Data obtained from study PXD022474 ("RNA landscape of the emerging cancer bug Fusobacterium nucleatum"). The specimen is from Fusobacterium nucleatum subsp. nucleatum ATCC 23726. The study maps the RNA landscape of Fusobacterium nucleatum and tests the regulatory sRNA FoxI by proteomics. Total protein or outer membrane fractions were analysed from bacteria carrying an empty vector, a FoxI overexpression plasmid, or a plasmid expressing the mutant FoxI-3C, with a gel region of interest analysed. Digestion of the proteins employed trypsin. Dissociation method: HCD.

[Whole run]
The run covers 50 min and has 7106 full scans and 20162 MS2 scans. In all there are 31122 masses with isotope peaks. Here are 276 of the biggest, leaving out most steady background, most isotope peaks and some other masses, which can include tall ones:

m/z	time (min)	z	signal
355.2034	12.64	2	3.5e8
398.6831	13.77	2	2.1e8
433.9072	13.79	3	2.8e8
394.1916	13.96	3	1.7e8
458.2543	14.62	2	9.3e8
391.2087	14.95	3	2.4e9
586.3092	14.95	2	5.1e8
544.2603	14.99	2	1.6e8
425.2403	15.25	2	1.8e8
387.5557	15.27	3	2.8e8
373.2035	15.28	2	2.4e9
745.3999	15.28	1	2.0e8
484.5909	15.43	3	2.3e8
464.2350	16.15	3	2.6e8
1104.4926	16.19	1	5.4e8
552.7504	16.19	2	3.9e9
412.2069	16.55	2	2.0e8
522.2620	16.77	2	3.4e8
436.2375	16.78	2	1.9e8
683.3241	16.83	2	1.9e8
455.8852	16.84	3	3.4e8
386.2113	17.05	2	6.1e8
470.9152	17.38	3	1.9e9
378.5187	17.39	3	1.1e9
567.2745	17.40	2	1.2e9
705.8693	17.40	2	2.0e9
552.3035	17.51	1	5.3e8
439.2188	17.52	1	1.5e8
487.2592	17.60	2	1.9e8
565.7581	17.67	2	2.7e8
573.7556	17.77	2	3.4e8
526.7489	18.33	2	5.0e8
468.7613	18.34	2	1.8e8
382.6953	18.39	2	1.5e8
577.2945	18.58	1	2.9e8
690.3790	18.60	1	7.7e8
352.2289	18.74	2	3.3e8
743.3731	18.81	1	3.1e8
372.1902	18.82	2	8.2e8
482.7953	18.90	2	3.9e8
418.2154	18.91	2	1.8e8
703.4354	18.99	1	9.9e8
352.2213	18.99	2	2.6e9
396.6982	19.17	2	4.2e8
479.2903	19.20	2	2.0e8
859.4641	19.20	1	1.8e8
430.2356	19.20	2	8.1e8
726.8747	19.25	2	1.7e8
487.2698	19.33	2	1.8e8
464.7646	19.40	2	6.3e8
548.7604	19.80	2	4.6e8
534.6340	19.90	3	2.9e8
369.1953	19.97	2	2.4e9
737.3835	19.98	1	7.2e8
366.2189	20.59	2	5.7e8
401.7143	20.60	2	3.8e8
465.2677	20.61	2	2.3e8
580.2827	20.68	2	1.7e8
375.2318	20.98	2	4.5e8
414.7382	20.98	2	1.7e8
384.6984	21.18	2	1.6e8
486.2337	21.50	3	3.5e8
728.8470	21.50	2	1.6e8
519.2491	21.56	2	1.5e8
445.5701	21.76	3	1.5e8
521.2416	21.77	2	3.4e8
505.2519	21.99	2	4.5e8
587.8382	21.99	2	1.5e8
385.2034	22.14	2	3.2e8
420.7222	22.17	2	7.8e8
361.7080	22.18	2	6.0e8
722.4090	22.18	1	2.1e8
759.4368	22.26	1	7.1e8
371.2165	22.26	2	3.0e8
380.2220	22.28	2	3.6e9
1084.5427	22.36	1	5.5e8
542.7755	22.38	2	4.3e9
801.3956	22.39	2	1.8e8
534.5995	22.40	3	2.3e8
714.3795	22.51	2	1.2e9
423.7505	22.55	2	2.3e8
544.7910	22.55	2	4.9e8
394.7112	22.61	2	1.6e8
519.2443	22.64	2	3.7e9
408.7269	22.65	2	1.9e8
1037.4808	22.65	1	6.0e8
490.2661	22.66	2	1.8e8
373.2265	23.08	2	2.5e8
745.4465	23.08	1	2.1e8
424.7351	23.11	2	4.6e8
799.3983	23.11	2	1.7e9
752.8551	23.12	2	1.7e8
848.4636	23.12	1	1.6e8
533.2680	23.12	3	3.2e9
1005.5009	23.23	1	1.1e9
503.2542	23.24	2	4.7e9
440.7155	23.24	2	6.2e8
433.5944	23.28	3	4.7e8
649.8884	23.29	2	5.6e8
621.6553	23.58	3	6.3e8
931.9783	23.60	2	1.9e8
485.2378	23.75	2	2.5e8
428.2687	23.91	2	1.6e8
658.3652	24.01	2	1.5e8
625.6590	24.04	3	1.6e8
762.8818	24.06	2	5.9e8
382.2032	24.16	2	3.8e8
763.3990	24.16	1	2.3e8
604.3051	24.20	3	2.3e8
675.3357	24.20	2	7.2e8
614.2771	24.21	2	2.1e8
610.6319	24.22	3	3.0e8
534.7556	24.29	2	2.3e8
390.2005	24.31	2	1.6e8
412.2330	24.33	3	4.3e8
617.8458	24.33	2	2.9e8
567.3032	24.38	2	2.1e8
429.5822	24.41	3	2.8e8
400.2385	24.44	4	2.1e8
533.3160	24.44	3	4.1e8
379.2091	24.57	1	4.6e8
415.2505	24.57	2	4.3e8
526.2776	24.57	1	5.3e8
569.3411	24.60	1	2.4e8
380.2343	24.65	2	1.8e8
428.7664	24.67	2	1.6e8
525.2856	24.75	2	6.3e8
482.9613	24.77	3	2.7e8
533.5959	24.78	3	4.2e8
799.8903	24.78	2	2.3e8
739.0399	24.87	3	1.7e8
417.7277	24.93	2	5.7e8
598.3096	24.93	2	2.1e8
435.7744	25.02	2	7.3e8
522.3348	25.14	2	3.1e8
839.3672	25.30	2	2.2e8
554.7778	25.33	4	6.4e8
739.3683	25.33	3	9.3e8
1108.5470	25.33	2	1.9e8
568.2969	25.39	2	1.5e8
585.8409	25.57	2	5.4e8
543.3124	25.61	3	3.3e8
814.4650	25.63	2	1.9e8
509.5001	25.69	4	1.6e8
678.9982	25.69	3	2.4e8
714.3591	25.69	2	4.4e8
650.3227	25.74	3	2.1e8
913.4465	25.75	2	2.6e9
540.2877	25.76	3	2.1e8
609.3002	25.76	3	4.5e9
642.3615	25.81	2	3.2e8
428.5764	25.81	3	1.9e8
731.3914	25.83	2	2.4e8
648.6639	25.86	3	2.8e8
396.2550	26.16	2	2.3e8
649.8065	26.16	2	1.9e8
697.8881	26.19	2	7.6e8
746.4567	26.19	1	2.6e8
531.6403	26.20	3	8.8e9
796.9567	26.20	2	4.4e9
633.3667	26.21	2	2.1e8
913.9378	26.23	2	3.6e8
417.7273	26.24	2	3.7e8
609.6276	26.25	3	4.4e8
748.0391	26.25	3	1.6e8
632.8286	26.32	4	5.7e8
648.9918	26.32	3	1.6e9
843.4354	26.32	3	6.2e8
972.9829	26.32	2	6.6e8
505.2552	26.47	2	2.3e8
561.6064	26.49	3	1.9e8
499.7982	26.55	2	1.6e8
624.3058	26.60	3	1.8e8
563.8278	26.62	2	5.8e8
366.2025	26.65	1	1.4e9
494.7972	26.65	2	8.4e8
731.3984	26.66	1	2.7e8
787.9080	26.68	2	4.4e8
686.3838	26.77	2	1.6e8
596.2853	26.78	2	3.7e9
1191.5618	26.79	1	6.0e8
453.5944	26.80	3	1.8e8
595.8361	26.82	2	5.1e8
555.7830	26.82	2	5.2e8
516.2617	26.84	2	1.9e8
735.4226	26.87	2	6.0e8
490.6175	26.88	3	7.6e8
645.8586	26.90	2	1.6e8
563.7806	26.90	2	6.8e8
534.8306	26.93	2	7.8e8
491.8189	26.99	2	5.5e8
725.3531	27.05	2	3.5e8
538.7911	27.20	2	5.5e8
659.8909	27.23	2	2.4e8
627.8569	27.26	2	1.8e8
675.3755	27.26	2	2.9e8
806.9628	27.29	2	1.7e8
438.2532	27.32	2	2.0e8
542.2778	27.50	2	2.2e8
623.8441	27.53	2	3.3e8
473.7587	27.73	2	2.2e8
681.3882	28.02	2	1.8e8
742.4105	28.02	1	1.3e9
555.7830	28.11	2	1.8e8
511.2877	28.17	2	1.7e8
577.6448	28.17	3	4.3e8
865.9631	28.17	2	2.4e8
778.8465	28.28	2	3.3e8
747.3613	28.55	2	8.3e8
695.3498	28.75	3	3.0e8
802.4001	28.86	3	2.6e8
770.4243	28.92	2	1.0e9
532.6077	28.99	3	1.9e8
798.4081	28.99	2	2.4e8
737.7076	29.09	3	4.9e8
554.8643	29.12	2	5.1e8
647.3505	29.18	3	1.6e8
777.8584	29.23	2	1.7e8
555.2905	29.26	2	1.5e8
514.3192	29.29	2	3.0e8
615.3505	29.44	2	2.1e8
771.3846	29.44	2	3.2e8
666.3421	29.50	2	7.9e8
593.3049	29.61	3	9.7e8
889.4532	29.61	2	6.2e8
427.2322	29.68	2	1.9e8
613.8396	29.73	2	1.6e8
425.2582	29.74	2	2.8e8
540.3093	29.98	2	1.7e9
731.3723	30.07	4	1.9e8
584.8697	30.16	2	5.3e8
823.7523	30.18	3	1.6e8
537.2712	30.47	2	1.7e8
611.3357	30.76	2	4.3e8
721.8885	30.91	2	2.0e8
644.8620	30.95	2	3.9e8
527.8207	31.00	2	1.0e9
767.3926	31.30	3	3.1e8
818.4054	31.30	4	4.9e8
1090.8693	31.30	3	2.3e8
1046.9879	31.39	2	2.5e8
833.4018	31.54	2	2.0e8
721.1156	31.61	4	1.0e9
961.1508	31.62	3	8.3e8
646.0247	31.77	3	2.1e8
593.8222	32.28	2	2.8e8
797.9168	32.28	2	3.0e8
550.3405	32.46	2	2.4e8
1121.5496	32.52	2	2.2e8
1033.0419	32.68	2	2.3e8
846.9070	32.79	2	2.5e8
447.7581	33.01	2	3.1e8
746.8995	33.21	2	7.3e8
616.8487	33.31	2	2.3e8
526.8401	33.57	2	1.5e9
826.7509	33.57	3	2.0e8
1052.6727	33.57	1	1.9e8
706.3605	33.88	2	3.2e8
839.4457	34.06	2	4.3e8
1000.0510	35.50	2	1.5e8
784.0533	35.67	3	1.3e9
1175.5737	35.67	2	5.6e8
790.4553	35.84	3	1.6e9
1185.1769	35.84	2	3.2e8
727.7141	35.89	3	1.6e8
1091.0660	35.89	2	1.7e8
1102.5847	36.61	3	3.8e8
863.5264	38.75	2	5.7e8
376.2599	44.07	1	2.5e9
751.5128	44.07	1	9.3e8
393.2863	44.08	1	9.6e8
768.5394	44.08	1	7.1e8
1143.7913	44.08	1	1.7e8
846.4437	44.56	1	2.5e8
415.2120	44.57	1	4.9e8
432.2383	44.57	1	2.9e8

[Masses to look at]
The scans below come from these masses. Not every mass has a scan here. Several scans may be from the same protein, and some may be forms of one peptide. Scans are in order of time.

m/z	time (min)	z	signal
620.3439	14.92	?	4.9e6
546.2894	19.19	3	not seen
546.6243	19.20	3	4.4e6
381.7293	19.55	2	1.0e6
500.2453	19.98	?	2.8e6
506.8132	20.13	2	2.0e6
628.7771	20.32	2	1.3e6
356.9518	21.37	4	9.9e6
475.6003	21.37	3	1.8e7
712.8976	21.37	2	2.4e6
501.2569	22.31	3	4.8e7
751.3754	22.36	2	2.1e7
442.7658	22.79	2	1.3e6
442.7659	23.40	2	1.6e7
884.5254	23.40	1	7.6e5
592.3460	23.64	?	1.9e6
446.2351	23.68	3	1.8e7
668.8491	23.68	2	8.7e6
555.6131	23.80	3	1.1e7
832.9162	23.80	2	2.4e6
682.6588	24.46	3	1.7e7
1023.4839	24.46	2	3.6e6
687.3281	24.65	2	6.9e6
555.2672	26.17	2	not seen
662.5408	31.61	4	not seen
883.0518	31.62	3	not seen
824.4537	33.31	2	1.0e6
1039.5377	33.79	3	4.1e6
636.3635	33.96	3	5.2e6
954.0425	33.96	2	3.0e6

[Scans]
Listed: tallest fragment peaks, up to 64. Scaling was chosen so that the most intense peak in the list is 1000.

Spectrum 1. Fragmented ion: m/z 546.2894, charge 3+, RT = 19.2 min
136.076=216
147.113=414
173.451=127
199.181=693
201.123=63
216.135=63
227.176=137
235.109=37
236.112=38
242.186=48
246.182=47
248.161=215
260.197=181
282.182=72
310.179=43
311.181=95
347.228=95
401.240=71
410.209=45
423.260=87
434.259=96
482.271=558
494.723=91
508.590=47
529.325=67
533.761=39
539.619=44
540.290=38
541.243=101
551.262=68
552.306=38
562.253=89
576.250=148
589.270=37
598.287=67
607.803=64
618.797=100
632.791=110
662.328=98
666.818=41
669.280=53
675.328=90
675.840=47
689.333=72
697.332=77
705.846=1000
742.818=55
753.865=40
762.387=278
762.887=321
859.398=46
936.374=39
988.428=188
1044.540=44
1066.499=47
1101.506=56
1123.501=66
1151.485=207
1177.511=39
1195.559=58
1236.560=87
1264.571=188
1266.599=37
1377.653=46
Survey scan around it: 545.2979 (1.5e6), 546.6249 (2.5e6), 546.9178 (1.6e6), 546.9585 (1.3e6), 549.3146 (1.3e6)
Suggested sequence: IISKEDRNEEYLK
Estimated probability: 99%
Protein: Aspartate--ammonia ligase (asnA, P58824)
Annotated peaks: immonium Y 136.076 | y1 147.113 | a2 199.181 | int. IS 201.123 | int. SK 216.135 | b2 227.176 | y2-H2O 242.186 | y2 260.197 | y3 423.260 | y8++ 533.761 | parent-H2O+++ 540.290 | y4 552.306 | y9-H2O++ 589.270 | y9++ 598.287 | b10++ 607.803 | y10++ 662.328 | b11++ 689.333 | y11-NH3++ 697.332 | y11++ 705.846 | y12-NH3++ 753.865 | y12++ 762.387 | y12++ iso1 762.887 | y9 1195.559 | b11 1377.653

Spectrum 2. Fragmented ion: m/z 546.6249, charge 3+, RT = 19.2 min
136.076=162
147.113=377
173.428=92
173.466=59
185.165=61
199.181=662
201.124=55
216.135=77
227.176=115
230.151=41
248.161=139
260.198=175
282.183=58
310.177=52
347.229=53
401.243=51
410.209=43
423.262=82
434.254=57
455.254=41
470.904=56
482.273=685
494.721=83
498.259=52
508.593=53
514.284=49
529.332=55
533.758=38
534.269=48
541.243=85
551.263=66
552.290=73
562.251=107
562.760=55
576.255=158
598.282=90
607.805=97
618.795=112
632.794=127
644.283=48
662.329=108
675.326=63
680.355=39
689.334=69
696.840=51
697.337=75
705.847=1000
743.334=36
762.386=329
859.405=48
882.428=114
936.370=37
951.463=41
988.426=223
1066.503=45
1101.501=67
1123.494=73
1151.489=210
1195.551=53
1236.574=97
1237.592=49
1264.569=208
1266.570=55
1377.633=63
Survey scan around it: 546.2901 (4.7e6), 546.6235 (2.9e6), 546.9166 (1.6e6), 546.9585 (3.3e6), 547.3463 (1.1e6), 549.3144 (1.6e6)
Suggested sequence: IISKEDRNEEYLK isolated at M+1
Estimated probability: 99%
Protein: Aspartate--ammonia ligase (asnA, P58824)
Annotated peaks: immonium Y 136.076 | y1 147.113 | a2 199.181 | int. IS 201.124 | int. SK 216.135 | b2 227.176 | y2 260.198 | y3 423.262 | y12+++ 508.593 | y8++ 533.758 | y9++ 598.282 | b10++ 607.805 | y10++ 662.329 | b11++ 689.334 | y11-H2O++ 696.840 | y11-NH3++ 697.337 | y11++ 705.847 | y12++ 762.386 | y8 1066.503 | y9 1195.551

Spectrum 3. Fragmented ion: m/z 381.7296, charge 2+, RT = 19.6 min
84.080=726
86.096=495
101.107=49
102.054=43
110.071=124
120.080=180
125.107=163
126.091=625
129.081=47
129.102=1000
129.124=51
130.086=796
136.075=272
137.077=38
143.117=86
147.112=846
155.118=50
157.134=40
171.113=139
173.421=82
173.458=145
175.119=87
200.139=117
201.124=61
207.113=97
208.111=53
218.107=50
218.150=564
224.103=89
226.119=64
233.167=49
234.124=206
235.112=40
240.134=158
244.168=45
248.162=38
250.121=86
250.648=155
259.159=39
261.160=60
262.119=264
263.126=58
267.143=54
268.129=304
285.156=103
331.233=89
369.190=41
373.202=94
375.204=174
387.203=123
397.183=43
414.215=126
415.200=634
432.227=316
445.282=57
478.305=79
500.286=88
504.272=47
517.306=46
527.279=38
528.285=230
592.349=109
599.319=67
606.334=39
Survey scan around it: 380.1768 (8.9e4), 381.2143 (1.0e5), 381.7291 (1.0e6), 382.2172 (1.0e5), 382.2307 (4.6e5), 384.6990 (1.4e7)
Suggested sequence: AVFNLAK
Estimated probability: 80%
Alternatives: none of these, 20%
Protein: Large ribosomal subunit protein uL10 (rplJ, A0A133P595), if the peptide is right
Annotated peaks: immonium K-NH3 84.080 | immonium L/I 86.096 | immonium K 101.107 | immonium F 120.080 | y1-H2O 129.102 | y1-NH3 130.086 | a2 143.117 | y1 147.112 | b2 171.113 | y2-H2O 200.139 | y2-NH3 201.124 | y2 218.150 | int. FN-CO 234.124 | int. FN 262.119 | y3 331.233 | int. FNL 375.204 | b4-H2O 414.215 | b4-NH3 415.200 | b4 432.227 | y4 445.282 | b5-NH3 528.285 | y5 592.349 | b6-NH3 599.319

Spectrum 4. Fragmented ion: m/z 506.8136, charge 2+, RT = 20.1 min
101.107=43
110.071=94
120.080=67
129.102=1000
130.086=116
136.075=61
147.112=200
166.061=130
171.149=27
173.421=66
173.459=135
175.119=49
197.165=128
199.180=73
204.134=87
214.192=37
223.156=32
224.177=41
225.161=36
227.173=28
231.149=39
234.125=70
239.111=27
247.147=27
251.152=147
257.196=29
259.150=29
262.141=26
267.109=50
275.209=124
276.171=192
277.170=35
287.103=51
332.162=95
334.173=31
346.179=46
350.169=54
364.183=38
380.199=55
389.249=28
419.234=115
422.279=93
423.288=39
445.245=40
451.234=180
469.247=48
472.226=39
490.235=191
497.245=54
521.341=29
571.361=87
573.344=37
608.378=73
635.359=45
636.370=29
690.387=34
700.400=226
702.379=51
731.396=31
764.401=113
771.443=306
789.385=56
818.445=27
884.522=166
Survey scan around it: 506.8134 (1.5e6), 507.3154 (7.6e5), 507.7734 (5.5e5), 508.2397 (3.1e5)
Suggested sequence: KIYSVFKK
Estimated probability: 99%
Protein: Aspartate--ammonia ligase (asnA, P58824)
Annotated peaks: a1 101.107 | immonium F 120.080 | y1-H2O 129.102 | y1-NH3 130.086 | immonium Y 136.075 | y1 147.112 | a2 214.192 | b2-H2O 224.177 | b2-NH3 225.161 | y2-H2O 257.196 | y2 275.209 | int. YSV-H2O 332.162 | int. YSV 350.169 | y3 422.279 | y4 521.341 | b5-H2O 573.344 | y5 608.378 | y6 771.443 | y7 884.522

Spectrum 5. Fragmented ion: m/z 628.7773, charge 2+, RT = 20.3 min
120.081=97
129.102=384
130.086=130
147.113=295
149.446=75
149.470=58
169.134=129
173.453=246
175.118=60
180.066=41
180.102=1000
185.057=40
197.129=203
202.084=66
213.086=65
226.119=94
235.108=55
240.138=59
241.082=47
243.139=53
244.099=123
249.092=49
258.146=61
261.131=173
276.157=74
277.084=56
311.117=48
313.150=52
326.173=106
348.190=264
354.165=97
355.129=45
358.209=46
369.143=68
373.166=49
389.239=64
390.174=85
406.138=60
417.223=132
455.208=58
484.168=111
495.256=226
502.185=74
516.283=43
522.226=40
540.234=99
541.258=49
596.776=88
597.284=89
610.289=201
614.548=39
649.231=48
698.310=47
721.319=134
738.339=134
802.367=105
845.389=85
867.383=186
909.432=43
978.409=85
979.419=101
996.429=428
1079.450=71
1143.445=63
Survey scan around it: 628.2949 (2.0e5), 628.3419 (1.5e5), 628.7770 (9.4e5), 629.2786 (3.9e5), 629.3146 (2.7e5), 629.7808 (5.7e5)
Suggested sequence: LM(+15.99)EEQDFSNK
Estimated probability: 99%
Protein: Ribosomal protein L11 methyltransferase (prmA, Q8R6G7)
Annotated peaks: immonium F 120.081 | y1-H2O 129.102 | y1-NH3 130.086 | y1 147.113 | b2-CH4SO 197.129 | b2 261.131 | b3-CH4SO 326.173 | y3 348.190 | b3 390.174 | y4 495.256 | parent-CH4SO++ 596.776 | y5 610.289 | y6-NH3 721.319 | y6 738.339 | y7 867.383 | y8-H2O 978.409 | y8-NH3 979.419 | y8 996.429 | y9 1143.445

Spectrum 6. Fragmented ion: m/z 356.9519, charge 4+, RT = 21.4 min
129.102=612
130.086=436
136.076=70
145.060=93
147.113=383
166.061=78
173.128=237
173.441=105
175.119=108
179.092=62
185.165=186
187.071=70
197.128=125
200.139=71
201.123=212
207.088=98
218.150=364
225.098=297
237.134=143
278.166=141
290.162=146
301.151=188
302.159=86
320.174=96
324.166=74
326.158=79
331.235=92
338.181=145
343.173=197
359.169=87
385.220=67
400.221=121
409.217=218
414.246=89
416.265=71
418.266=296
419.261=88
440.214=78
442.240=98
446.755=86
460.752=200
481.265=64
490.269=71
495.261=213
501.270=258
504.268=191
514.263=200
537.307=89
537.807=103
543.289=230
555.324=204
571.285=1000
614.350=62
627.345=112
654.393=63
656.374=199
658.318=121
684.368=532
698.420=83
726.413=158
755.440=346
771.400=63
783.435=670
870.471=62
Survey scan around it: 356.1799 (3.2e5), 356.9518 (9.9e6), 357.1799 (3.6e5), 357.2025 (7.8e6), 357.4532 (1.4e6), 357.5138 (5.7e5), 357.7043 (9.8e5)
Suggested sequence: SGERVEIVHSLAK
Estimated probability: 99%
Protein: Aspartate--ammonia ligase (asnA, P58824)
Annotated peaks: y1-H2O 129.102 | y1-NH3 130.086 | b2 145.060 | y1 147.113 | y2-H2O 200.139 | y2-NH3 201.123 | y2 218.150 | y5++ 278.166 | int. HSL-H2O 320.174 | int. VHS 324.166 | y3 331.235 | int. HSL 338.181 | int. GER 343.173 | int. ERV 385.220 | int. HSLA 409.217 | y4 418.266 | int. GERV 442.240 | b9-H2O++ 495.261 | b9++ 504.268 | int. ERVE 514.263 | y5-H2O 537.307 | y5 555.324 | y6 654.393 | b6 658.318 | b7 771.400 | b8 870.471

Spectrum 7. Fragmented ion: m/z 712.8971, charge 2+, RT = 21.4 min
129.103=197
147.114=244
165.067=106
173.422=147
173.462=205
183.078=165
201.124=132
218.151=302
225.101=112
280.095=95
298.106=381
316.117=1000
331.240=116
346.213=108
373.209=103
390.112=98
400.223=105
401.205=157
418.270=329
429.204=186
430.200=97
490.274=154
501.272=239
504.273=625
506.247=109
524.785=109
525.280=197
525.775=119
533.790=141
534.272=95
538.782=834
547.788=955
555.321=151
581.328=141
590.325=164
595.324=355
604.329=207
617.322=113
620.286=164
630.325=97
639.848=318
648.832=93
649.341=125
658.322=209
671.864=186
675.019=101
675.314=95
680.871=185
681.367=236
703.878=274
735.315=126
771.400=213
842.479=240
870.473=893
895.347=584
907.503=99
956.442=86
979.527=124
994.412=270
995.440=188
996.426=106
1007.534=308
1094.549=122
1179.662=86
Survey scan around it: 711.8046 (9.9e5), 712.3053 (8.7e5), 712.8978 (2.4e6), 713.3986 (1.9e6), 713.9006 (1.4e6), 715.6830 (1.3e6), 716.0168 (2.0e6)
The same neutral mass as scan 6, in a different charge state and at about the same time. The peaks in common include scan 6's b7, b8, b9++, y1, y2, y3, y4 and y5.
Suggested sequence: SGERVEIVHSLAK
Estimated probability: 99%
Protein: Aspartate--ammonia ligase (asnA, P58824)
Annotated peaks: y1-H2O 129.103 | y1 147.114 | y2-NH3 201.124 | y2 218.151 | int. HS 225.101 | y3 331.240 | y4 418.270 | b4 430.200 | b9++ 504.273 | b10-H2O++ 538.782 | b10++ 547.788 | y5 555.321 | b11-H2O++ 595.324 | b11++ 604.329 | a6 630.325 | b12++ 639.848 | b6 658.322 | b7 771.400 | a8 842.479 | b8 870.473 | b9 1007.534 | b10 1094.549

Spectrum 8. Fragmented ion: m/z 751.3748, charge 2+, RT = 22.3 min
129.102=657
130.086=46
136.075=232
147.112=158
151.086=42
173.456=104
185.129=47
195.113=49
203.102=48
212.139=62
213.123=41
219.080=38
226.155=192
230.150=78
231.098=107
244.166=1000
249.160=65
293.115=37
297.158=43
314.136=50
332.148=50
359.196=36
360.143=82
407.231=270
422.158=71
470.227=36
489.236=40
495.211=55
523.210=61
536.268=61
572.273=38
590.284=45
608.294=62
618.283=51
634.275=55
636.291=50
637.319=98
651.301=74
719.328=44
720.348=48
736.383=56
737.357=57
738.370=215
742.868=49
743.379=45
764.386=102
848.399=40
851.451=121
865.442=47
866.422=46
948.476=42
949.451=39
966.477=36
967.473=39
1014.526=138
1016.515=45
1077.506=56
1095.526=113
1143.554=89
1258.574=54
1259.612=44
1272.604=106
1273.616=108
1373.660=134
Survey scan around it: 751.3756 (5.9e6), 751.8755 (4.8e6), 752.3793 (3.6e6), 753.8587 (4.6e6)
Suggested sequence: KTEEYITTEYPK
Estimated probability: 99%
Protein: Aspartate--ammonia ligase (asnA, P58824)
Annotated peaks: y1-H2O 129.102 | y1-NH3 130.086 | immonium Y 136.075 | y1 147.112 | int. TT 203.102 | b2-H2O 212.139 | b2-NH3 213.123 | y2-H2O 226.155 | b2 230.150 | int. TE 231.098 | y2 244.166 | int. EY 293.115 | int. TTE-H2O 314.136 | int. TTE 332.148 | b3 359.196 | int. TEE 360.143 | y3 407.231 | int. EEY 422.158 | b4-H2O 470.227 | int. TTEY 495.211 | y4 536.268 | y9++ 572.273 | b5-NH3 634.275 | y5 637.319 | b5 651.301 | y6-H2O 720.348 | y6 738.370 | parent-NH3++ 742.868 | b6 764.386 | b7-NH3 848.399 | y7 851.451 | b7 865.442 | b8-H2O 948.476 | b8-NH3 949.451 | b8 966.477 | b8 iso1 967.473 | y8 1014.526 | b9-H2O 1077.506 | b9 1095.526 | y9 1143.554 | b10 1258.574 | y10 1272.604 | y10 iso1 1273.616 | y11 1373.660

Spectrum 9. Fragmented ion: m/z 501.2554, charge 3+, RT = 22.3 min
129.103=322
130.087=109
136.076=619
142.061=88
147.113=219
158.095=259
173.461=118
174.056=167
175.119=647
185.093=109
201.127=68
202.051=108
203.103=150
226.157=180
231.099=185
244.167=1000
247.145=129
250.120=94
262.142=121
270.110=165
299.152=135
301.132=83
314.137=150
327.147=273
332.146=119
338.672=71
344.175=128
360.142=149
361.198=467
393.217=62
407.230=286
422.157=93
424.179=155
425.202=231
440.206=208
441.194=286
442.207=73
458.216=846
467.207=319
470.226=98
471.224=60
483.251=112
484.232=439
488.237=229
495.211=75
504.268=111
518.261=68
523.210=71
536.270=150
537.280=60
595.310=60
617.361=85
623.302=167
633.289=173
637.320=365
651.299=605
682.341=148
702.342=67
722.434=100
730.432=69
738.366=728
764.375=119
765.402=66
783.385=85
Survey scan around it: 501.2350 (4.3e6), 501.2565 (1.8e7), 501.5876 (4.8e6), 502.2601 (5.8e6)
The same neutral mass as scan 8, in a different charge state and at about the same time. Shared peaks include scan 8's b5, b6, y1, y2, y3, y4, y5 and y6.
Suggested sequence: KTEEYITTEYPK
Estimated probability: 90%
Protein: Aspartate--ammonia ligase (asnA, P58824)
Annotated peaks: y1-H2O 129.103 | y1-NH3 130.087 | immonium Y 136.076 | y1 147.113 | y2-H2O 226.157 | y2 244.167 | int. TTE-H2O 314.137 | int. TTE 332.146 | int. TEE 360.142 | y3 407.230 | int. EEY 422.157 | b4-H2O 470.226 | b4 488.237 | int. TTEY 495.211 | y4-H2O 518.261 | y4 536.270 | a5 623.302 | b5-H2O 633.289 | y5 637.320 | b5 651.299 | y6 738.366 | b6 764.375

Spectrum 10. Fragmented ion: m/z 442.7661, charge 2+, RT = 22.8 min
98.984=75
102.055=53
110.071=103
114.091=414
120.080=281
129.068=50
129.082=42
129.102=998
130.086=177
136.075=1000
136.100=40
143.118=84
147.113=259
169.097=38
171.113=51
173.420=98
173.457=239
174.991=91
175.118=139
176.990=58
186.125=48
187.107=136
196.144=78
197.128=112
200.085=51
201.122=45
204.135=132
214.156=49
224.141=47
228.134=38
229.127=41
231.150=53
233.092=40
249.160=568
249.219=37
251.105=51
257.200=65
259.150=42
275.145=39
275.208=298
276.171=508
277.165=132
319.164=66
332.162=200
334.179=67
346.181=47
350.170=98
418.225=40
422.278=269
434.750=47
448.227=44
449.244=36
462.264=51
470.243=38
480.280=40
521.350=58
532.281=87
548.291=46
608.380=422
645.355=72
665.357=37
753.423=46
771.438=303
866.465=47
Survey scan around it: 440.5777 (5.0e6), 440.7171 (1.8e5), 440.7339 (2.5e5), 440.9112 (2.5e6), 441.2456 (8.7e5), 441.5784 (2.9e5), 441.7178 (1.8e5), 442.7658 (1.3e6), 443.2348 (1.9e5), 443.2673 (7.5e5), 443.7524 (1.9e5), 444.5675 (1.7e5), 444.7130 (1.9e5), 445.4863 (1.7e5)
Compared with scan 4, the neutral mass is about 128.10 Da lighter. Shared peaks include that scan's y1, y2, y3, y4, y5 and y6.
Suggested sequence: IYSVFKK
Estimated probability: 98%
Protein: Aspartate--ammonia ligase (asnA, P58824)
Annotated peaks: immonium F 120.080 | y1-H2O 129.102 | y1-NH3 130.086 | immonium Y 136.075 | y1 147.113 | int. SV-H2O 169.097 | int. SV 187.107 | int. YS-H2O 233.092 | a2 249.160 | int. YS 251.105 | y2-H2O 257.200 | y2 275.208 | int. FK 276.171 | int. YSV-H2O 332.162 | int. SVF 334.179 | b3-H2O 346.181 | int. YSV 350.170 | y3 422.278 | y4 521.350 | y5 608.380 | y6-H2O 753.423 | y6 771.438

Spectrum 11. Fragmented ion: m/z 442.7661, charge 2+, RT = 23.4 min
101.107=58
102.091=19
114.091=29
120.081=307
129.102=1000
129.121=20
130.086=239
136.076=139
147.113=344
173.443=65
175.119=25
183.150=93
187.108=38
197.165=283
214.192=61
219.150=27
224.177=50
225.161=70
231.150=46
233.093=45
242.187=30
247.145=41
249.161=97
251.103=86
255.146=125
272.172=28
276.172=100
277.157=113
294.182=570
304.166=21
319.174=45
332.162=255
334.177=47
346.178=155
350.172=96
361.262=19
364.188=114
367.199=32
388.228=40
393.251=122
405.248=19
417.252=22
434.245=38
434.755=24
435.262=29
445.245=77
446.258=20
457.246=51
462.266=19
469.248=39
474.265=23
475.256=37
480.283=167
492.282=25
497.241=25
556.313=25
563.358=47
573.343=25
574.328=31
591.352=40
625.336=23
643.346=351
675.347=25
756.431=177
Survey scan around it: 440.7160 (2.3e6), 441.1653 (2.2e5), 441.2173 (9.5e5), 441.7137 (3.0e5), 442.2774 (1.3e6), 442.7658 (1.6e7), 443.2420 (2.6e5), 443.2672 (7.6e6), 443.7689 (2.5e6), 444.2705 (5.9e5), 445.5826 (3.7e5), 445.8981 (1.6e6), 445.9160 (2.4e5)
Against scan 4, this peptide measures about 128.10 Da lighter. Shared peaks include that scan's y1. Shifted by that mass: that scan's y3 to 294.182 (y2 here), y4 to 393.251 (y3 here), y5 to 480.283 (y4 here), y6 to 643.346 (y5 here), y7 to 756.431 (y6 here).
Suggested sequence: KIYSVFK
Estimated probability: 99%
Protein: Aspartate--ammonia ligase (asnA, P58824)
Annotated peaks: a1 101.107 | immonium F 120.081 | y1-H2O 129.102 | y1-NH3 130.086 | immonium Y 136.076 | y1 147.113 | int. SV 187.108 | a2 214.192 | int. VF-CO 219.150 | b2-H2O 224.177 | b2-NH3 225.161 | int. YS-H2O 233.093 | b2 242.187 | int. VF 247.145 | int. YS 251.103 | y2-H2O 276.172 | y2-NH3 277.157 | y2 294.182 | int. YSV-H2O 332.162 | int. SVF 334.177 | int. IYS-H2O 346.178 | int. YSV 350.172 | int. IYS 364.188 | b3-NH3 388.228 | y3 393.251 | b3 405.248 | b4-NH3 475.256 | y4 480.283 | b4 492.282 | int. YSVF 497.241 | a5 563.358 | b5-H2O 573.343 | b5-NH3 574.328 | b5 591.352 | y5-H2O 625.336 | y5 643.346 | y6 756.431

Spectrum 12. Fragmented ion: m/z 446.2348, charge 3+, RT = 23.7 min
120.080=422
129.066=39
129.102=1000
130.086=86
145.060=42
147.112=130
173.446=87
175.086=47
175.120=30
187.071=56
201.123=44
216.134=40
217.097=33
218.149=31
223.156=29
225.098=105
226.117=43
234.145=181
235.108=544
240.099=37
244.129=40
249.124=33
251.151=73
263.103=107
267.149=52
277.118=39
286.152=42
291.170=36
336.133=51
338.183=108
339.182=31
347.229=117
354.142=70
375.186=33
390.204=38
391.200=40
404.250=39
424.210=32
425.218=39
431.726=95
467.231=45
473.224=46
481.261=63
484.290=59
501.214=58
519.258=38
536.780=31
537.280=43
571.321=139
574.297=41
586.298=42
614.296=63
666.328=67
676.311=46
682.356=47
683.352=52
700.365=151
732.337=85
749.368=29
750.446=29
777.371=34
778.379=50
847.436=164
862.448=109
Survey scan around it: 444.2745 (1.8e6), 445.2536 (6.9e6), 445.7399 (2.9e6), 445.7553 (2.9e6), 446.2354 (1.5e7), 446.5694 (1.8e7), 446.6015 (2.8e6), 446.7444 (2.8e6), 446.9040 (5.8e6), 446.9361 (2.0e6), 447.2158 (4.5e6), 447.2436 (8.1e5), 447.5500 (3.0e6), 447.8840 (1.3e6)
Suggested sequence: VKDFFESHLSK
Estimated probability: 99%
Protein: Aspartate--ammonia ligase (asnA, P58824)
Annotated peaks: immonium F 120.080 | y1-H2O 129.102 | y1-NH3 130.086 | y1 147.112 | y2-H2O 216.134 | y2 234.145 | int. ESH-H2O 336.133 | int. SHL 338.183 | y3 347.229 | int. ESH 354.142 | int. KDF 391.200 | int. SHLS 425.218 | y4 484.290 | int. FESH 501.214 | y5 571.321 | y6-H2O 682.356 | y6 700.365 | y7 847.436

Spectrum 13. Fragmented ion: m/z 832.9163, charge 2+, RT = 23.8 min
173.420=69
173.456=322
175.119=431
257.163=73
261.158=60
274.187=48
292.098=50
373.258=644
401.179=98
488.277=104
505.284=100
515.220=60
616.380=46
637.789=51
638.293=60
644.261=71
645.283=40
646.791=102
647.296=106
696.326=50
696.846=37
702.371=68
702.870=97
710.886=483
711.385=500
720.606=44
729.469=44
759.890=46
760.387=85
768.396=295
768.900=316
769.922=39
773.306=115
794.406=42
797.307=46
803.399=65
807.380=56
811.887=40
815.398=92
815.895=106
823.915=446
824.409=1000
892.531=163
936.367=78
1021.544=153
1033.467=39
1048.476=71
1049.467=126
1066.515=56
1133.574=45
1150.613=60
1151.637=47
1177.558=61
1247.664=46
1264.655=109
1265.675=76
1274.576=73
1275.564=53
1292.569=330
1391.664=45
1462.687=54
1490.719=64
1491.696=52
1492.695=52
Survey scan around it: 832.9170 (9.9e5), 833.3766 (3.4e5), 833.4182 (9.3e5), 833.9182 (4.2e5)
Suggested sequence: EDRNEEYLKDVVR
Estimated probability: 99%
Protein: Aspartate--ammonia ligase (asnA, P58824)
Annotated peaks: y1 175.119 | y2-NH3 257.163 | y2 274.187 | y3 373.258 | b3 401.179 | y4 488.277 | b4 515.220 | y5 616.380 | b10-H2O++ 637.789 | b10-H2O++ iso1 638.293 | b5 644.261 | b10++ 646.791 | b10++ iso1 647.296 | b11++ 696.326 | y11-NH3++ 702.371 | y11-NH3++ iso1 702.870 | y11++ 710.886 | y11++ iso1 711.385 | y6 729.469 | y12-NH3++ 759.890 | y12++ 768.396 | y12++ iso1 768.900 | b6 773.306 | parent-H2O++ 823.915 | parent-NH3++ 824.409 | y7 892.531 | b7 936.367 | b8 1049.467 | y9-NH3 1133.574 | y9 1150.613 | b9 1177.558 | y10 1264.655 | b10-H2O 1274.576 | b10-NH3 1275.564 | b10 1292.569 | b11 1391.664 | b12 1490.719

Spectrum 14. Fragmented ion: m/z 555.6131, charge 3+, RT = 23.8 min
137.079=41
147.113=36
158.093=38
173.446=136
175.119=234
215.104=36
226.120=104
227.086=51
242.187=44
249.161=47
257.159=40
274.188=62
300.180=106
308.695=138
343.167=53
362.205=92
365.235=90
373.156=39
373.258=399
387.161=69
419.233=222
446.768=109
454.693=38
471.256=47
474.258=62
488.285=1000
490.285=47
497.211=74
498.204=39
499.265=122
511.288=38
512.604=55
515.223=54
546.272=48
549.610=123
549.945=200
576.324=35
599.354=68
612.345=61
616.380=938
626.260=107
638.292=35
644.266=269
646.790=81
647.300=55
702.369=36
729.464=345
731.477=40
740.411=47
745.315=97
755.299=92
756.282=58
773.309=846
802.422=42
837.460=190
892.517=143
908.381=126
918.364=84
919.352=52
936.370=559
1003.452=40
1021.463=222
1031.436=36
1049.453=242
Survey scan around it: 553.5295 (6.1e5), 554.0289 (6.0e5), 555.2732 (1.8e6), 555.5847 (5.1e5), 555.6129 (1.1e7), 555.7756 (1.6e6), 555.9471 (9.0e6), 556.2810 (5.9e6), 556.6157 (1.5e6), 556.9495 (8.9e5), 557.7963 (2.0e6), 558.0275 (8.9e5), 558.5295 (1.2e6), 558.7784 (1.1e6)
The same neutral mass as scan 13, at another charge and at about the same time. The peaks in common include scan 13's b8, b10++, y1, y2, y3, y4, y5 and y6.
Suggested sequence: EDRNEEYLKDVVR
Estimated probability: 99%
Protein: Aspartate--ammonia ligase (asnA, P58824)
Annotated peaks: y1-NH3 158.093 | y1 175.119 | int. DV 215.104 | int. LK 242.187 | y2-NH3 257.159 | y2 274.188 | y5-NH3++ 300.180 | y5++ 308.695 | y6++ 365.235 | y3 373.258 | b6++ 387.161 | y7++ 446.768 | y4-NH3 471.256 | y11+++ 474.258 | y4 488.285 | b4-H2O 497.211 | y8++ 511.288 | y12+++ 512.604 | b4 515.223 | parent-H2O+++ 549.610 | parent-NH3+++ 549.945 | y5-NH3 599.354 | y5 616.380 | b5-H2O 626.260 | b5 644.266 | b10++ 646.790 | y11-NH3++ 702.369 | y6 729.464 | a6 745.315 | b6-H2O 755.299 | b6-NH3 756.282 | b6 773.309 | a7 908.381 | b7-H2O 918.364 | b7-NH3 919.352 | b7 936.370 | a8 1021.463 | b8-H2O 1031.436 | b8 1049.453

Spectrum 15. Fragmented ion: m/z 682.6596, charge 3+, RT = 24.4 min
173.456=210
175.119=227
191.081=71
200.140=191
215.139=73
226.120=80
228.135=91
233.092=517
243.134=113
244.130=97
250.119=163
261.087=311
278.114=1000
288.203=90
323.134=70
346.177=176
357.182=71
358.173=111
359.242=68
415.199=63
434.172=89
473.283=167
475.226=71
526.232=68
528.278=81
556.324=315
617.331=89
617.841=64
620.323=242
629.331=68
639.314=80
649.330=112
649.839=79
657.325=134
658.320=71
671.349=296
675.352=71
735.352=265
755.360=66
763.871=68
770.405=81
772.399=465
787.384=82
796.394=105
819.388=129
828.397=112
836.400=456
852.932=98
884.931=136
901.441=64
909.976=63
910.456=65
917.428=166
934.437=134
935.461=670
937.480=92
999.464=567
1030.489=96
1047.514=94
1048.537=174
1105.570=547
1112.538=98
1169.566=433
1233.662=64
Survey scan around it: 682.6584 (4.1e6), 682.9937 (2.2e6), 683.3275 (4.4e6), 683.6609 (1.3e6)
Suggested sequence: YNIENDKGIYTDM(+15.99)NAIR
Estimated probability: 99%
Protein: Aspartate--ammonia ligase (asnA, P58824)
Annotated peaks: y1 175.119 | int. NI-CO 200.140 | int. IE-CO 215.139 | int. NI 228.135 | int. IE 243.134 | int. DK 244.130 | a2 250.119 | b2-NH3 261.087 | b2 278.114 | y2 288.203 | int. NDK 358.173 | y3 359.242 | y4 473.283 | y5-CH4SO 556.324 | y11-CH4SO++ 617.331 | y5 620.323 | y11++ 649.330 | y6-CH4SO 671.349 | y6 735.352 | y13-NH3++ 755.360 | y13++ 763.871 | y7-CH4SO 772.399 | y14-CH4SO++ 796.394 | y14-H2O++ 819.388 | y14++ 828.397 | y7 836.400 | y15-CH4SO++ 852.932 | y15++ 884.931 | b8 934.437 | y8-CH4SO 935.461 | y8 999.464 | b9-NH3 1030.489 | b9 1047.514 | y10-CH4SO 1105.570 | y9 1112.538 | y10 1169.566 | y11-CH4SO 1233.662

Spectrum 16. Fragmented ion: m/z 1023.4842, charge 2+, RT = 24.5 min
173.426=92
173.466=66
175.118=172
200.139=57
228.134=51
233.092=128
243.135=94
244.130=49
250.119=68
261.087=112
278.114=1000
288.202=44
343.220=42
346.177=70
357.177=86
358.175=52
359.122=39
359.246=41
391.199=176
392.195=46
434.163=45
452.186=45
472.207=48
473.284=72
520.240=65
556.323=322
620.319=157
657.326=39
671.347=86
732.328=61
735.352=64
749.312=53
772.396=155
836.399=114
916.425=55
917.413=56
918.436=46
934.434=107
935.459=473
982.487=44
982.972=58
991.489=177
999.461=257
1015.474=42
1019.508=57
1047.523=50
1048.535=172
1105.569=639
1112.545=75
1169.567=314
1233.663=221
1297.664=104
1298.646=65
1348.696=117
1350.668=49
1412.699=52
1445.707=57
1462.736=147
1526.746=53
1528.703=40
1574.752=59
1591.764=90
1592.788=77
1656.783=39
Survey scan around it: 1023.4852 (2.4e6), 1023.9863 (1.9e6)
The same neutral mass as scan 15, at another charge and at about the same time. The peaks in common include scan 15's y3, y4, y5, y6, y7, y8, y9 and y10.
Suggested sequence: YNIENDKGIYTDM(+15.99)NAIR
Estimated probability: 99%
Protein: Aspartate--ammonia ligase (asnA, P58824)
Annotated peaks: y1 175.118 | int. NI-CO 200.139 | int. NI 228.134 | int. IE 243.135 | int. DK 244.130 | a2 250.119 | b2-NH3 261.087 | b2 278.114 | y2 288.202 | int. NIE 357.177 | int. NDK 358.175 | int. END 359.122 | y3 359.246 | b3 391.199 | int. IEND 472.207 | y4 473.284 | b4 520.240 | y5-CH4SO 556.323 | y5 620.319 | y6-CH4SO 671.347 | y6 735.352 | b6 749.312 | y7-CH4SO 772.396 | y7 836.399 | b8-H2O 916.425 | b8-NH3 917.413 | b8 934.434 | y8-CH4SO 935.459 | parent-CH4SO++ 991.489 | y8 999.461 | b9 1047.523 | y10-CH4SO 1105.569 | y9 1112.545 | y10 1169.567 | y11-CH4SO 1233.663 | y11 1297.664 | y12-CH4SO 1348.696 | y12 1412.699 | y13-CH4SO 1462.736 | y13 1526.746

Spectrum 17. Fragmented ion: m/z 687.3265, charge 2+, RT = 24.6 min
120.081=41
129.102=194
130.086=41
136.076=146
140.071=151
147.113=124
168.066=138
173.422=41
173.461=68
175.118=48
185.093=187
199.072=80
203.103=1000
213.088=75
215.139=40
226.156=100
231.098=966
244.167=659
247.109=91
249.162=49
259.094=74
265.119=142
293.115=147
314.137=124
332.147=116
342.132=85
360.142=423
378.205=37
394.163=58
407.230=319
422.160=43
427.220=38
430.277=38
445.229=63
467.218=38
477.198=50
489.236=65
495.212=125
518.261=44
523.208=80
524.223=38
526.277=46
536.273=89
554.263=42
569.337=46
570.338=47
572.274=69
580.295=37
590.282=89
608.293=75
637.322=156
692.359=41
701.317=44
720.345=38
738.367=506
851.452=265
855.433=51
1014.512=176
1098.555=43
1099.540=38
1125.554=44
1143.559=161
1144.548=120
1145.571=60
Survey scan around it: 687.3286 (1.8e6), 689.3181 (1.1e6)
Compared with scan 8, this peptide measures about 128.10 Da lighter. Shared peaks include that scan's y2, y3, y4, y5, y6, y7, y8 and y9. Moved by the same mass: that scan's b3 to 231.098 (b2 here), b5 to 523.208 (b4 here).
Suggested sequence: TEEYITTEYPK
Estimated probability: 99%
Protein: Aspartate--ammonia ligase (asnA, P58824)
Annotated peaks: y1-H2O 129.102 | y1-NH3 130.086 | immonium Y 136.076 | y1 147.113 | a2 203.103 | b2-H2O 213.088 | int. IT 215.139 | y2-H2O 226.156 | b2 231.098 | y2 244.167 | int. EE 259.094 | int. EY-CO 265.119 | int. EY 293.115 | a3 332.147 | b3-H2O 342.132 | b3 360.142 | int. YIT 378.205 | int. TEY 394.163 | y3 407.230 | int. EEY 422.160 | int. ITTE 445.229 | a4 495.212 | y4-H2O 518.261 | b4 523.208 | y4 536.273 | y5 637.322 | y6 738.367 | y7 851.452 | y8 1014.512 | y9-H2O 1125.554 | y9 1143.559

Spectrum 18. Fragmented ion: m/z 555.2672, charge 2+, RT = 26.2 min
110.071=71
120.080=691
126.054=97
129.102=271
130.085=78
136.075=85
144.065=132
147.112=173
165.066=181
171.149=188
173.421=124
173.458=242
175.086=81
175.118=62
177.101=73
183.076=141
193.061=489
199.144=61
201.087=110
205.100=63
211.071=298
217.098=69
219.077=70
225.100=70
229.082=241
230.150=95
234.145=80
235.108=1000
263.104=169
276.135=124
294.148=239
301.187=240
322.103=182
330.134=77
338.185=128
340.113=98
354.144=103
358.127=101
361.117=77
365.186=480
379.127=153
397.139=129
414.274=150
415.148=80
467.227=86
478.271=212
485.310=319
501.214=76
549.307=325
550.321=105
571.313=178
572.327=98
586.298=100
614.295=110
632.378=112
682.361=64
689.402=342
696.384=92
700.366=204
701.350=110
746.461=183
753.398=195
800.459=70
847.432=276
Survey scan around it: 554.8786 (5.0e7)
Compared with scan 12, this peptide measures about 227.16 Da lighter. Recurring here: that scan's y1, y2, y5, y6 and y7.
Suggested sequence: DFFESHLSK
Estimated probability: 98%
Protein: Aspartate--ammonia ligase (asnA, P58824)
Annotated peaks: immonium H 110.071 | immonium F 120.080 | y1-H2O 129.102 | y1-NH3 130.085 | y1 147.112 | y2 234.145 | a2 235.108 | b2 263.104 | int. SHL 338.185 | int. ESH 354.144 | int. ESHL 467.227 | int. FESH 501.214 | y5 571.313 | y6-H2O 682.361 | y6 700.366 | y7 847.432

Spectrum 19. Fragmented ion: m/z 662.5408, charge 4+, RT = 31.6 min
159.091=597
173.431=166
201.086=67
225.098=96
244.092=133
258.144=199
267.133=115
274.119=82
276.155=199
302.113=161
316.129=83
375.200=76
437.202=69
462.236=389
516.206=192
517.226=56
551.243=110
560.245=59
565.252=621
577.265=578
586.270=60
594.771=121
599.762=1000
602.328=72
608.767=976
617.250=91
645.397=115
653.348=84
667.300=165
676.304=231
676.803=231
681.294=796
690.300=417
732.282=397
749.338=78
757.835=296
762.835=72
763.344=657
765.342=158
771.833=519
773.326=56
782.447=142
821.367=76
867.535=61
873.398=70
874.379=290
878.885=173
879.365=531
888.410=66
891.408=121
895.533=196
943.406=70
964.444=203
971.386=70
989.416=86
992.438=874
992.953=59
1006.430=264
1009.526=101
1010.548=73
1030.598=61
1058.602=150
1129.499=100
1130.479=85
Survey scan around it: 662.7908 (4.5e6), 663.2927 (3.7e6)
Suggested sequence: RDEDTDFIHSYYVDQWDWEK
Estimated probability: 99%
Protein: Aspartate--ammonia ligase (asnA, P58824)
Annotated peaks: immonium W 159.091 | int. HS 225.098 | int. DQ 244.092 | y2-H2O 258.144 | int. WD-CO 274.119 | y2 276.155 | int. WD 302.113 | int. WE 316.129 | y6-H2O++ 437.202 | y3 462.236 | b4 516.206 | y4-NH3 560.245 | b9++ 565.252 | y4 577.265 | b10-H2O++ 599.762 | b10++ 608.767 | b5 617.250 | b11-H2O++ 681.294 | b11++ 690.300 | b6 732.282 | b12-H2O++ 762.835 | y5 763.344 | b12++ 771.833 | b13++ 821.367 | y6-H2O 873.398 | y6-NH3 874.379 | b14++ 878.885 | y6 891.408 | a8 964.444 | y7-NH3 989.416 | b8 992.438 | y7 1006.430 | b9 1129.499

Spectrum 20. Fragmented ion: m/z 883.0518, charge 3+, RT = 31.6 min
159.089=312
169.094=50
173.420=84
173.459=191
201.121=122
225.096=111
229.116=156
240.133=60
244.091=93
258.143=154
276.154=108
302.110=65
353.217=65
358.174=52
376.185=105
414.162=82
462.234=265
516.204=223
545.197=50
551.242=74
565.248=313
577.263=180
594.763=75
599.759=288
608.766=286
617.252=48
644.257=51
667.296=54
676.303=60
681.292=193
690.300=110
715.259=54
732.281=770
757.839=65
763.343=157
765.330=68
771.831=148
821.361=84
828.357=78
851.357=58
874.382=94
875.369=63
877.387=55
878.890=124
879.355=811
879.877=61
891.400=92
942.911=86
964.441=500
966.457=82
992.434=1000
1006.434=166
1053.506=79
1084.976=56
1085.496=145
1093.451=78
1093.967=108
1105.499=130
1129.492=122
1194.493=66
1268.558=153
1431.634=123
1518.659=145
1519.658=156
The same neutral mass as scan 19, in a different charge state and at about the same time. The peaks in common include that scan's b13++, b14++, y2, y3, y4, y5, y6 and y7.
Suggested sequence: RDEDTDFIHSYYVDQWDWEK
Estimated probability: 99%
Protein: Aspartate--ammonia ligase (asnA, P58824)
Annotated peaks: immonium W 159.089 | int. DQ 244.091 | y2-H2O 258.143 | y2 276.154 | int. DFI 376.185 | y3 462.234 | b4 516.204 | int. DQWD 545.197 | b9++ 565.248 | y4 577.263 | b10-H2O++ 599.759 | b10++ 608.766 | b5 617.252 | b11-H2O++ 681.292 | b11++ 690.300 | b6-NH3 715.259 | b6 732.281 | y5 763.343 | b12++ 771.831 | b13++ 821.361 | y12++ 828.357 | a7 851.357 | y6-NH3 874.382 | parent-NH3+++ 877.387 | b14++ 878.890 | b7 879.355 | y6 891.400 | b15++ 942.911 | a8 964.441 | b8 992.434 | y7 1006.434 | b17++ 1093.451 | y8 1105.499 | b9 1129.492 | y9 1268.558 | y10 1431.634 | y11 1518.659 | y11 iso1 1519.658

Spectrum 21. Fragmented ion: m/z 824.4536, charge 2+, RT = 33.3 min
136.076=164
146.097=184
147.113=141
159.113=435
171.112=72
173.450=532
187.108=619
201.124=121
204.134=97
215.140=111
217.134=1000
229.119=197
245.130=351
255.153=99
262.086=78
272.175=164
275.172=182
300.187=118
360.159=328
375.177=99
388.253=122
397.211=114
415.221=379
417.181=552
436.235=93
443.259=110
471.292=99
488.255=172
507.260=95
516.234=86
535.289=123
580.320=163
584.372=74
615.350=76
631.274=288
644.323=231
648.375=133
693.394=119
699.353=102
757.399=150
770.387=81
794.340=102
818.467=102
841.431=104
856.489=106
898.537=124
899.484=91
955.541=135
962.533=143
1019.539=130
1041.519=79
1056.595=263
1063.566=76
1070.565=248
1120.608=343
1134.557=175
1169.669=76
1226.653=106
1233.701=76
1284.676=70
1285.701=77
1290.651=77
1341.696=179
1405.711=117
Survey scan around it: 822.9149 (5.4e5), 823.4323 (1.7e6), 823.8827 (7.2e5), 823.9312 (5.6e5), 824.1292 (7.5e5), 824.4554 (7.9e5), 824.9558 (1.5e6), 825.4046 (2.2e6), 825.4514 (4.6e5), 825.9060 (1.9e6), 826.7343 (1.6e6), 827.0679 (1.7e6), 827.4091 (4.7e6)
Suggested sequence: SVIDIGTGSGILM(+15.99)IAGK
Estimated probability: 99%
Protein: Ribosomal protein L11 methyltransferase (prmA, Q8R6G7)
Annotated peaks: y1 147.113 | a2 159.113 | b2 187.108 | y2 204.134 | y3 275.172 | b3 300.187 | y4 388.253 | b4-H2O 397.211 | b4 415.221 | y5-CH4SO 471.292 | y5 535.289 | y6 648.375 | y8 818.467 | y10-CH4SO 898.537 | y10 962.533 | y11 1063.566 | y12 1120.608 | y13 1233.701

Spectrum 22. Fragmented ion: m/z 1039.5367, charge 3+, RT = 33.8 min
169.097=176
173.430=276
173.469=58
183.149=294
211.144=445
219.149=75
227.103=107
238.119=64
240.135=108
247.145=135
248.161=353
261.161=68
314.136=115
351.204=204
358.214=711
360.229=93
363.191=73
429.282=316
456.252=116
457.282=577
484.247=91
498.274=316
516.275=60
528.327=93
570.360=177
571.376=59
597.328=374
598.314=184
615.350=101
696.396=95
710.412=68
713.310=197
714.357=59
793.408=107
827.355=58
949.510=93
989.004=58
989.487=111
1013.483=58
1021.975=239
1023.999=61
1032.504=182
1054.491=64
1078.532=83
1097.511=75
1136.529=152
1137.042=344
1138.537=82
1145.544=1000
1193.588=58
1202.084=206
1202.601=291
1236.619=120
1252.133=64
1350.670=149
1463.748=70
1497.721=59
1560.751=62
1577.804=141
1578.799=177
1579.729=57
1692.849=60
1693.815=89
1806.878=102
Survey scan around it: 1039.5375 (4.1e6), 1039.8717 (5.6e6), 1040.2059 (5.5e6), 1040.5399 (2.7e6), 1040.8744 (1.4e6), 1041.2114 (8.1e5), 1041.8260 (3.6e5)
Suggested sequence: VSAPLFVIPESGLNDNLNGTERPVSFDTK
Estimated probability: 99%
Protein: Aspartate--ammonia ligase (asnA, P58824)
Annotated peaks: b2-H2O 169.097 | int. PL-CO 183.149 | int. PL 211.144 | int. FV-CO 219.149 | int. PE 227.103 | b3-H2O 240.135 | int. FV 247.145 | y2 248.161 | int. LF 261.161 | int. PES 314.136 | int. PLF 358.214 | int. LFV 360.229 | y3 363.191 | int. PLFV 457.282 | b6-H2O 597.328 | b6 615.350 | b7-H2O 696.396 | y7 793.408 | y8 949.510 | y18++ 989.004 | y19-NH3++ 1023.999 | y19++ 1032.504 | y9 1078.532 | y21-H2O++ 1136.529 | y21-NH3++ 1137.042 | y21++ 1145.544 | y22-NH3++ 1193.588 | y22++ 1202.084 | b23-NH3++ 1202.601 | y11 1236.619 | b24-NH3++ 1252.133 | y12 1350.670 | y13 1463.748 | y14-NH3 1560.751 | y14 1577.804 | y14 iso1 1578.799 | y15 1692.849 | y16 1806.878

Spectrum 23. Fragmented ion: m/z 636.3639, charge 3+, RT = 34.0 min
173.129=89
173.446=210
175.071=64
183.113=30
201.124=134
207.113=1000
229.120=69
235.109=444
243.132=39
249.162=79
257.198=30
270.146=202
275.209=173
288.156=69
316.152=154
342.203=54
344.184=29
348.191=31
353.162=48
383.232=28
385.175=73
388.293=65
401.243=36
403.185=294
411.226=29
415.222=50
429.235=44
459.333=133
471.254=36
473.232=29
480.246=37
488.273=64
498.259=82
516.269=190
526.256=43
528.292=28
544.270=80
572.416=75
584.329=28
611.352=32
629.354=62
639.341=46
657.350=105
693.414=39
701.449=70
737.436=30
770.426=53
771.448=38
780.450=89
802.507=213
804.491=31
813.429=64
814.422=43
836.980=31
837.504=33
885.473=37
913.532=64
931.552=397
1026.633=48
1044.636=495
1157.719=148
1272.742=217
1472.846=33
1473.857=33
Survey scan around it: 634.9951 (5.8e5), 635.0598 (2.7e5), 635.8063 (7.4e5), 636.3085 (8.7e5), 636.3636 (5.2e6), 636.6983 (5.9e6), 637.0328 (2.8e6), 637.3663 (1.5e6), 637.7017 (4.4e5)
Suggested sequence: AYISSLDILETEIAIKK
Estimated probability: 99%
Protein: Aspartate--ammonia ligase (asnA, P58824)
Annotated peaks: int. IS-CO 173.129 | int. SS 175.071 | int. IS-H2O 183.113 | int. IS 201.124 | a2 207.113 | int. LD 229.120 | b2 235.109 | y2-H2O 257.198 | int. ISS-H2O 270.146 | y2 275.209 | int. ISS 288.156 | int. SLD 316.152 | int. LDI 342.203 | int. LET 344.184 | b3 348.191 | y3 388.293 | int. ISSL 401.243 | int. SSLD 403.185 | int. TEIA 415.222 | int. SLDI 429.235 | y4 459.333 | y5 572.416 | y12++ 693.414 | y6 701.449 | y14-H2O++ 771.448 | y14++ 780.450 | y7 802.507 | y8-H2O 913.532 | y8 931.552 | y9-H2O 1026.633 | y9 1044.636 | y10 1157.719 | y11 1272.742 | y13 1472.846 | y13 iso1 1473.857

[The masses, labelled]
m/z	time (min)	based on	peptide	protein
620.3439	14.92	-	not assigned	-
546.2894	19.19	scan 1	IISKEDRNEEYLK	asnA
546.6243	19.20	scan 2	IISKEDRNEEYLK isolated at M+1	asnA
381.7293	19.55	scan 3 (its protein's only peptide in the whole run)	AVFNLAK (uncertain)	rplJ, if the peptide is right (rests on one peptide)
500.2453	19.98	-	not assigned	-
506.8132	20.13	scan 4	KIYSVFKK	asnA
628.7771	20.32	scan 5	LM(+15.99)EEQDFSNK	prmA
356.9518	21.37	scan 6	SGERVEIVHSLAK	asnA
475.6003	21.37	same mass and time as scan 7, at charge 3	SGERVEIVHSLAK	asnA
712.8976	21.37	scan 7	SGERVEIVHSLAK	asnA
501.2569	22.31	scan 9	KTEEYITTEYPK	asnA
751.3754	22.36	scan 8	KTEEYITTEYPK	asnA
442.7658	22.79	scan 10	IYSVFKK	asnA
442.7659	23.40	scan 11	KIYSVFK	asnA
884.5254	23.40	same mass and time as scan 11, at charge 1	KIYSVFK	asnA
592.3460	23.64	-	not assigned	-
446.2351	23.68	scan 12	VKDFFESHLSK	asnA
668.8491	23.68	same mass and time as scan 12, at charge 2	VKDFFESHLSK	asnA
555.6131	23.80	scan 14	EDRNEEYLKDVVR	asnA
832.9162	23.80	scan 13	EDRNEEYLKDVVR	asnA
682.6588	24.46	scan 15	YNIENDKGIYTDM(+15.99)NAIR	asnA
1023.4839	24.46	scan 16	YNIENDKGIYTDM(+15.99)NAIR	asnA
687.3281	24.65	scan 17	TEEYITTEYPK	asnA
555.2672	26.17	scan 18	DFFESHLSK	asnA
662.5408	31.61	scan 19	RDEDTDFIHSYYVDQWDWEK	asnA
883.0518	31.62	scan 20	RDEDTDFIHSYYVDQWDWEK	asnA
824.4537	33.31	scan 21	SVIDIGTGSGILM(+15.99)IAGK	prmA
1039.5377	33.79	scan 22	VSAPLFVIPESGLNDNLNGTERPVSFDTK	asnA
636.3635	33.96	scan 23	AYISSLDILETEIAIKK	asnA
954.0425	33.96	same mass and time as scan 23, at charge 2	AYISSLDILETEIAIKK	asnA

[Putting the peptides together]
- Scans 1, 2, 4, 6, 7, 8, 9, 10, 11, 12, 13, 14, 15, 16, 17, 18, 19, 20, 22 and 23: 14 peptides of Aspartate--ammonia ligase (asnA, P58824). These scans cover residues 2-29, 36-77 and 86-158 of its 327 residues.
- Scans 5 and 21: 2 peptides of Ribosomal protein L11 methyltransferase (prmA, Q8R6G7). These scans cover residues 166-192 of its 312 residues.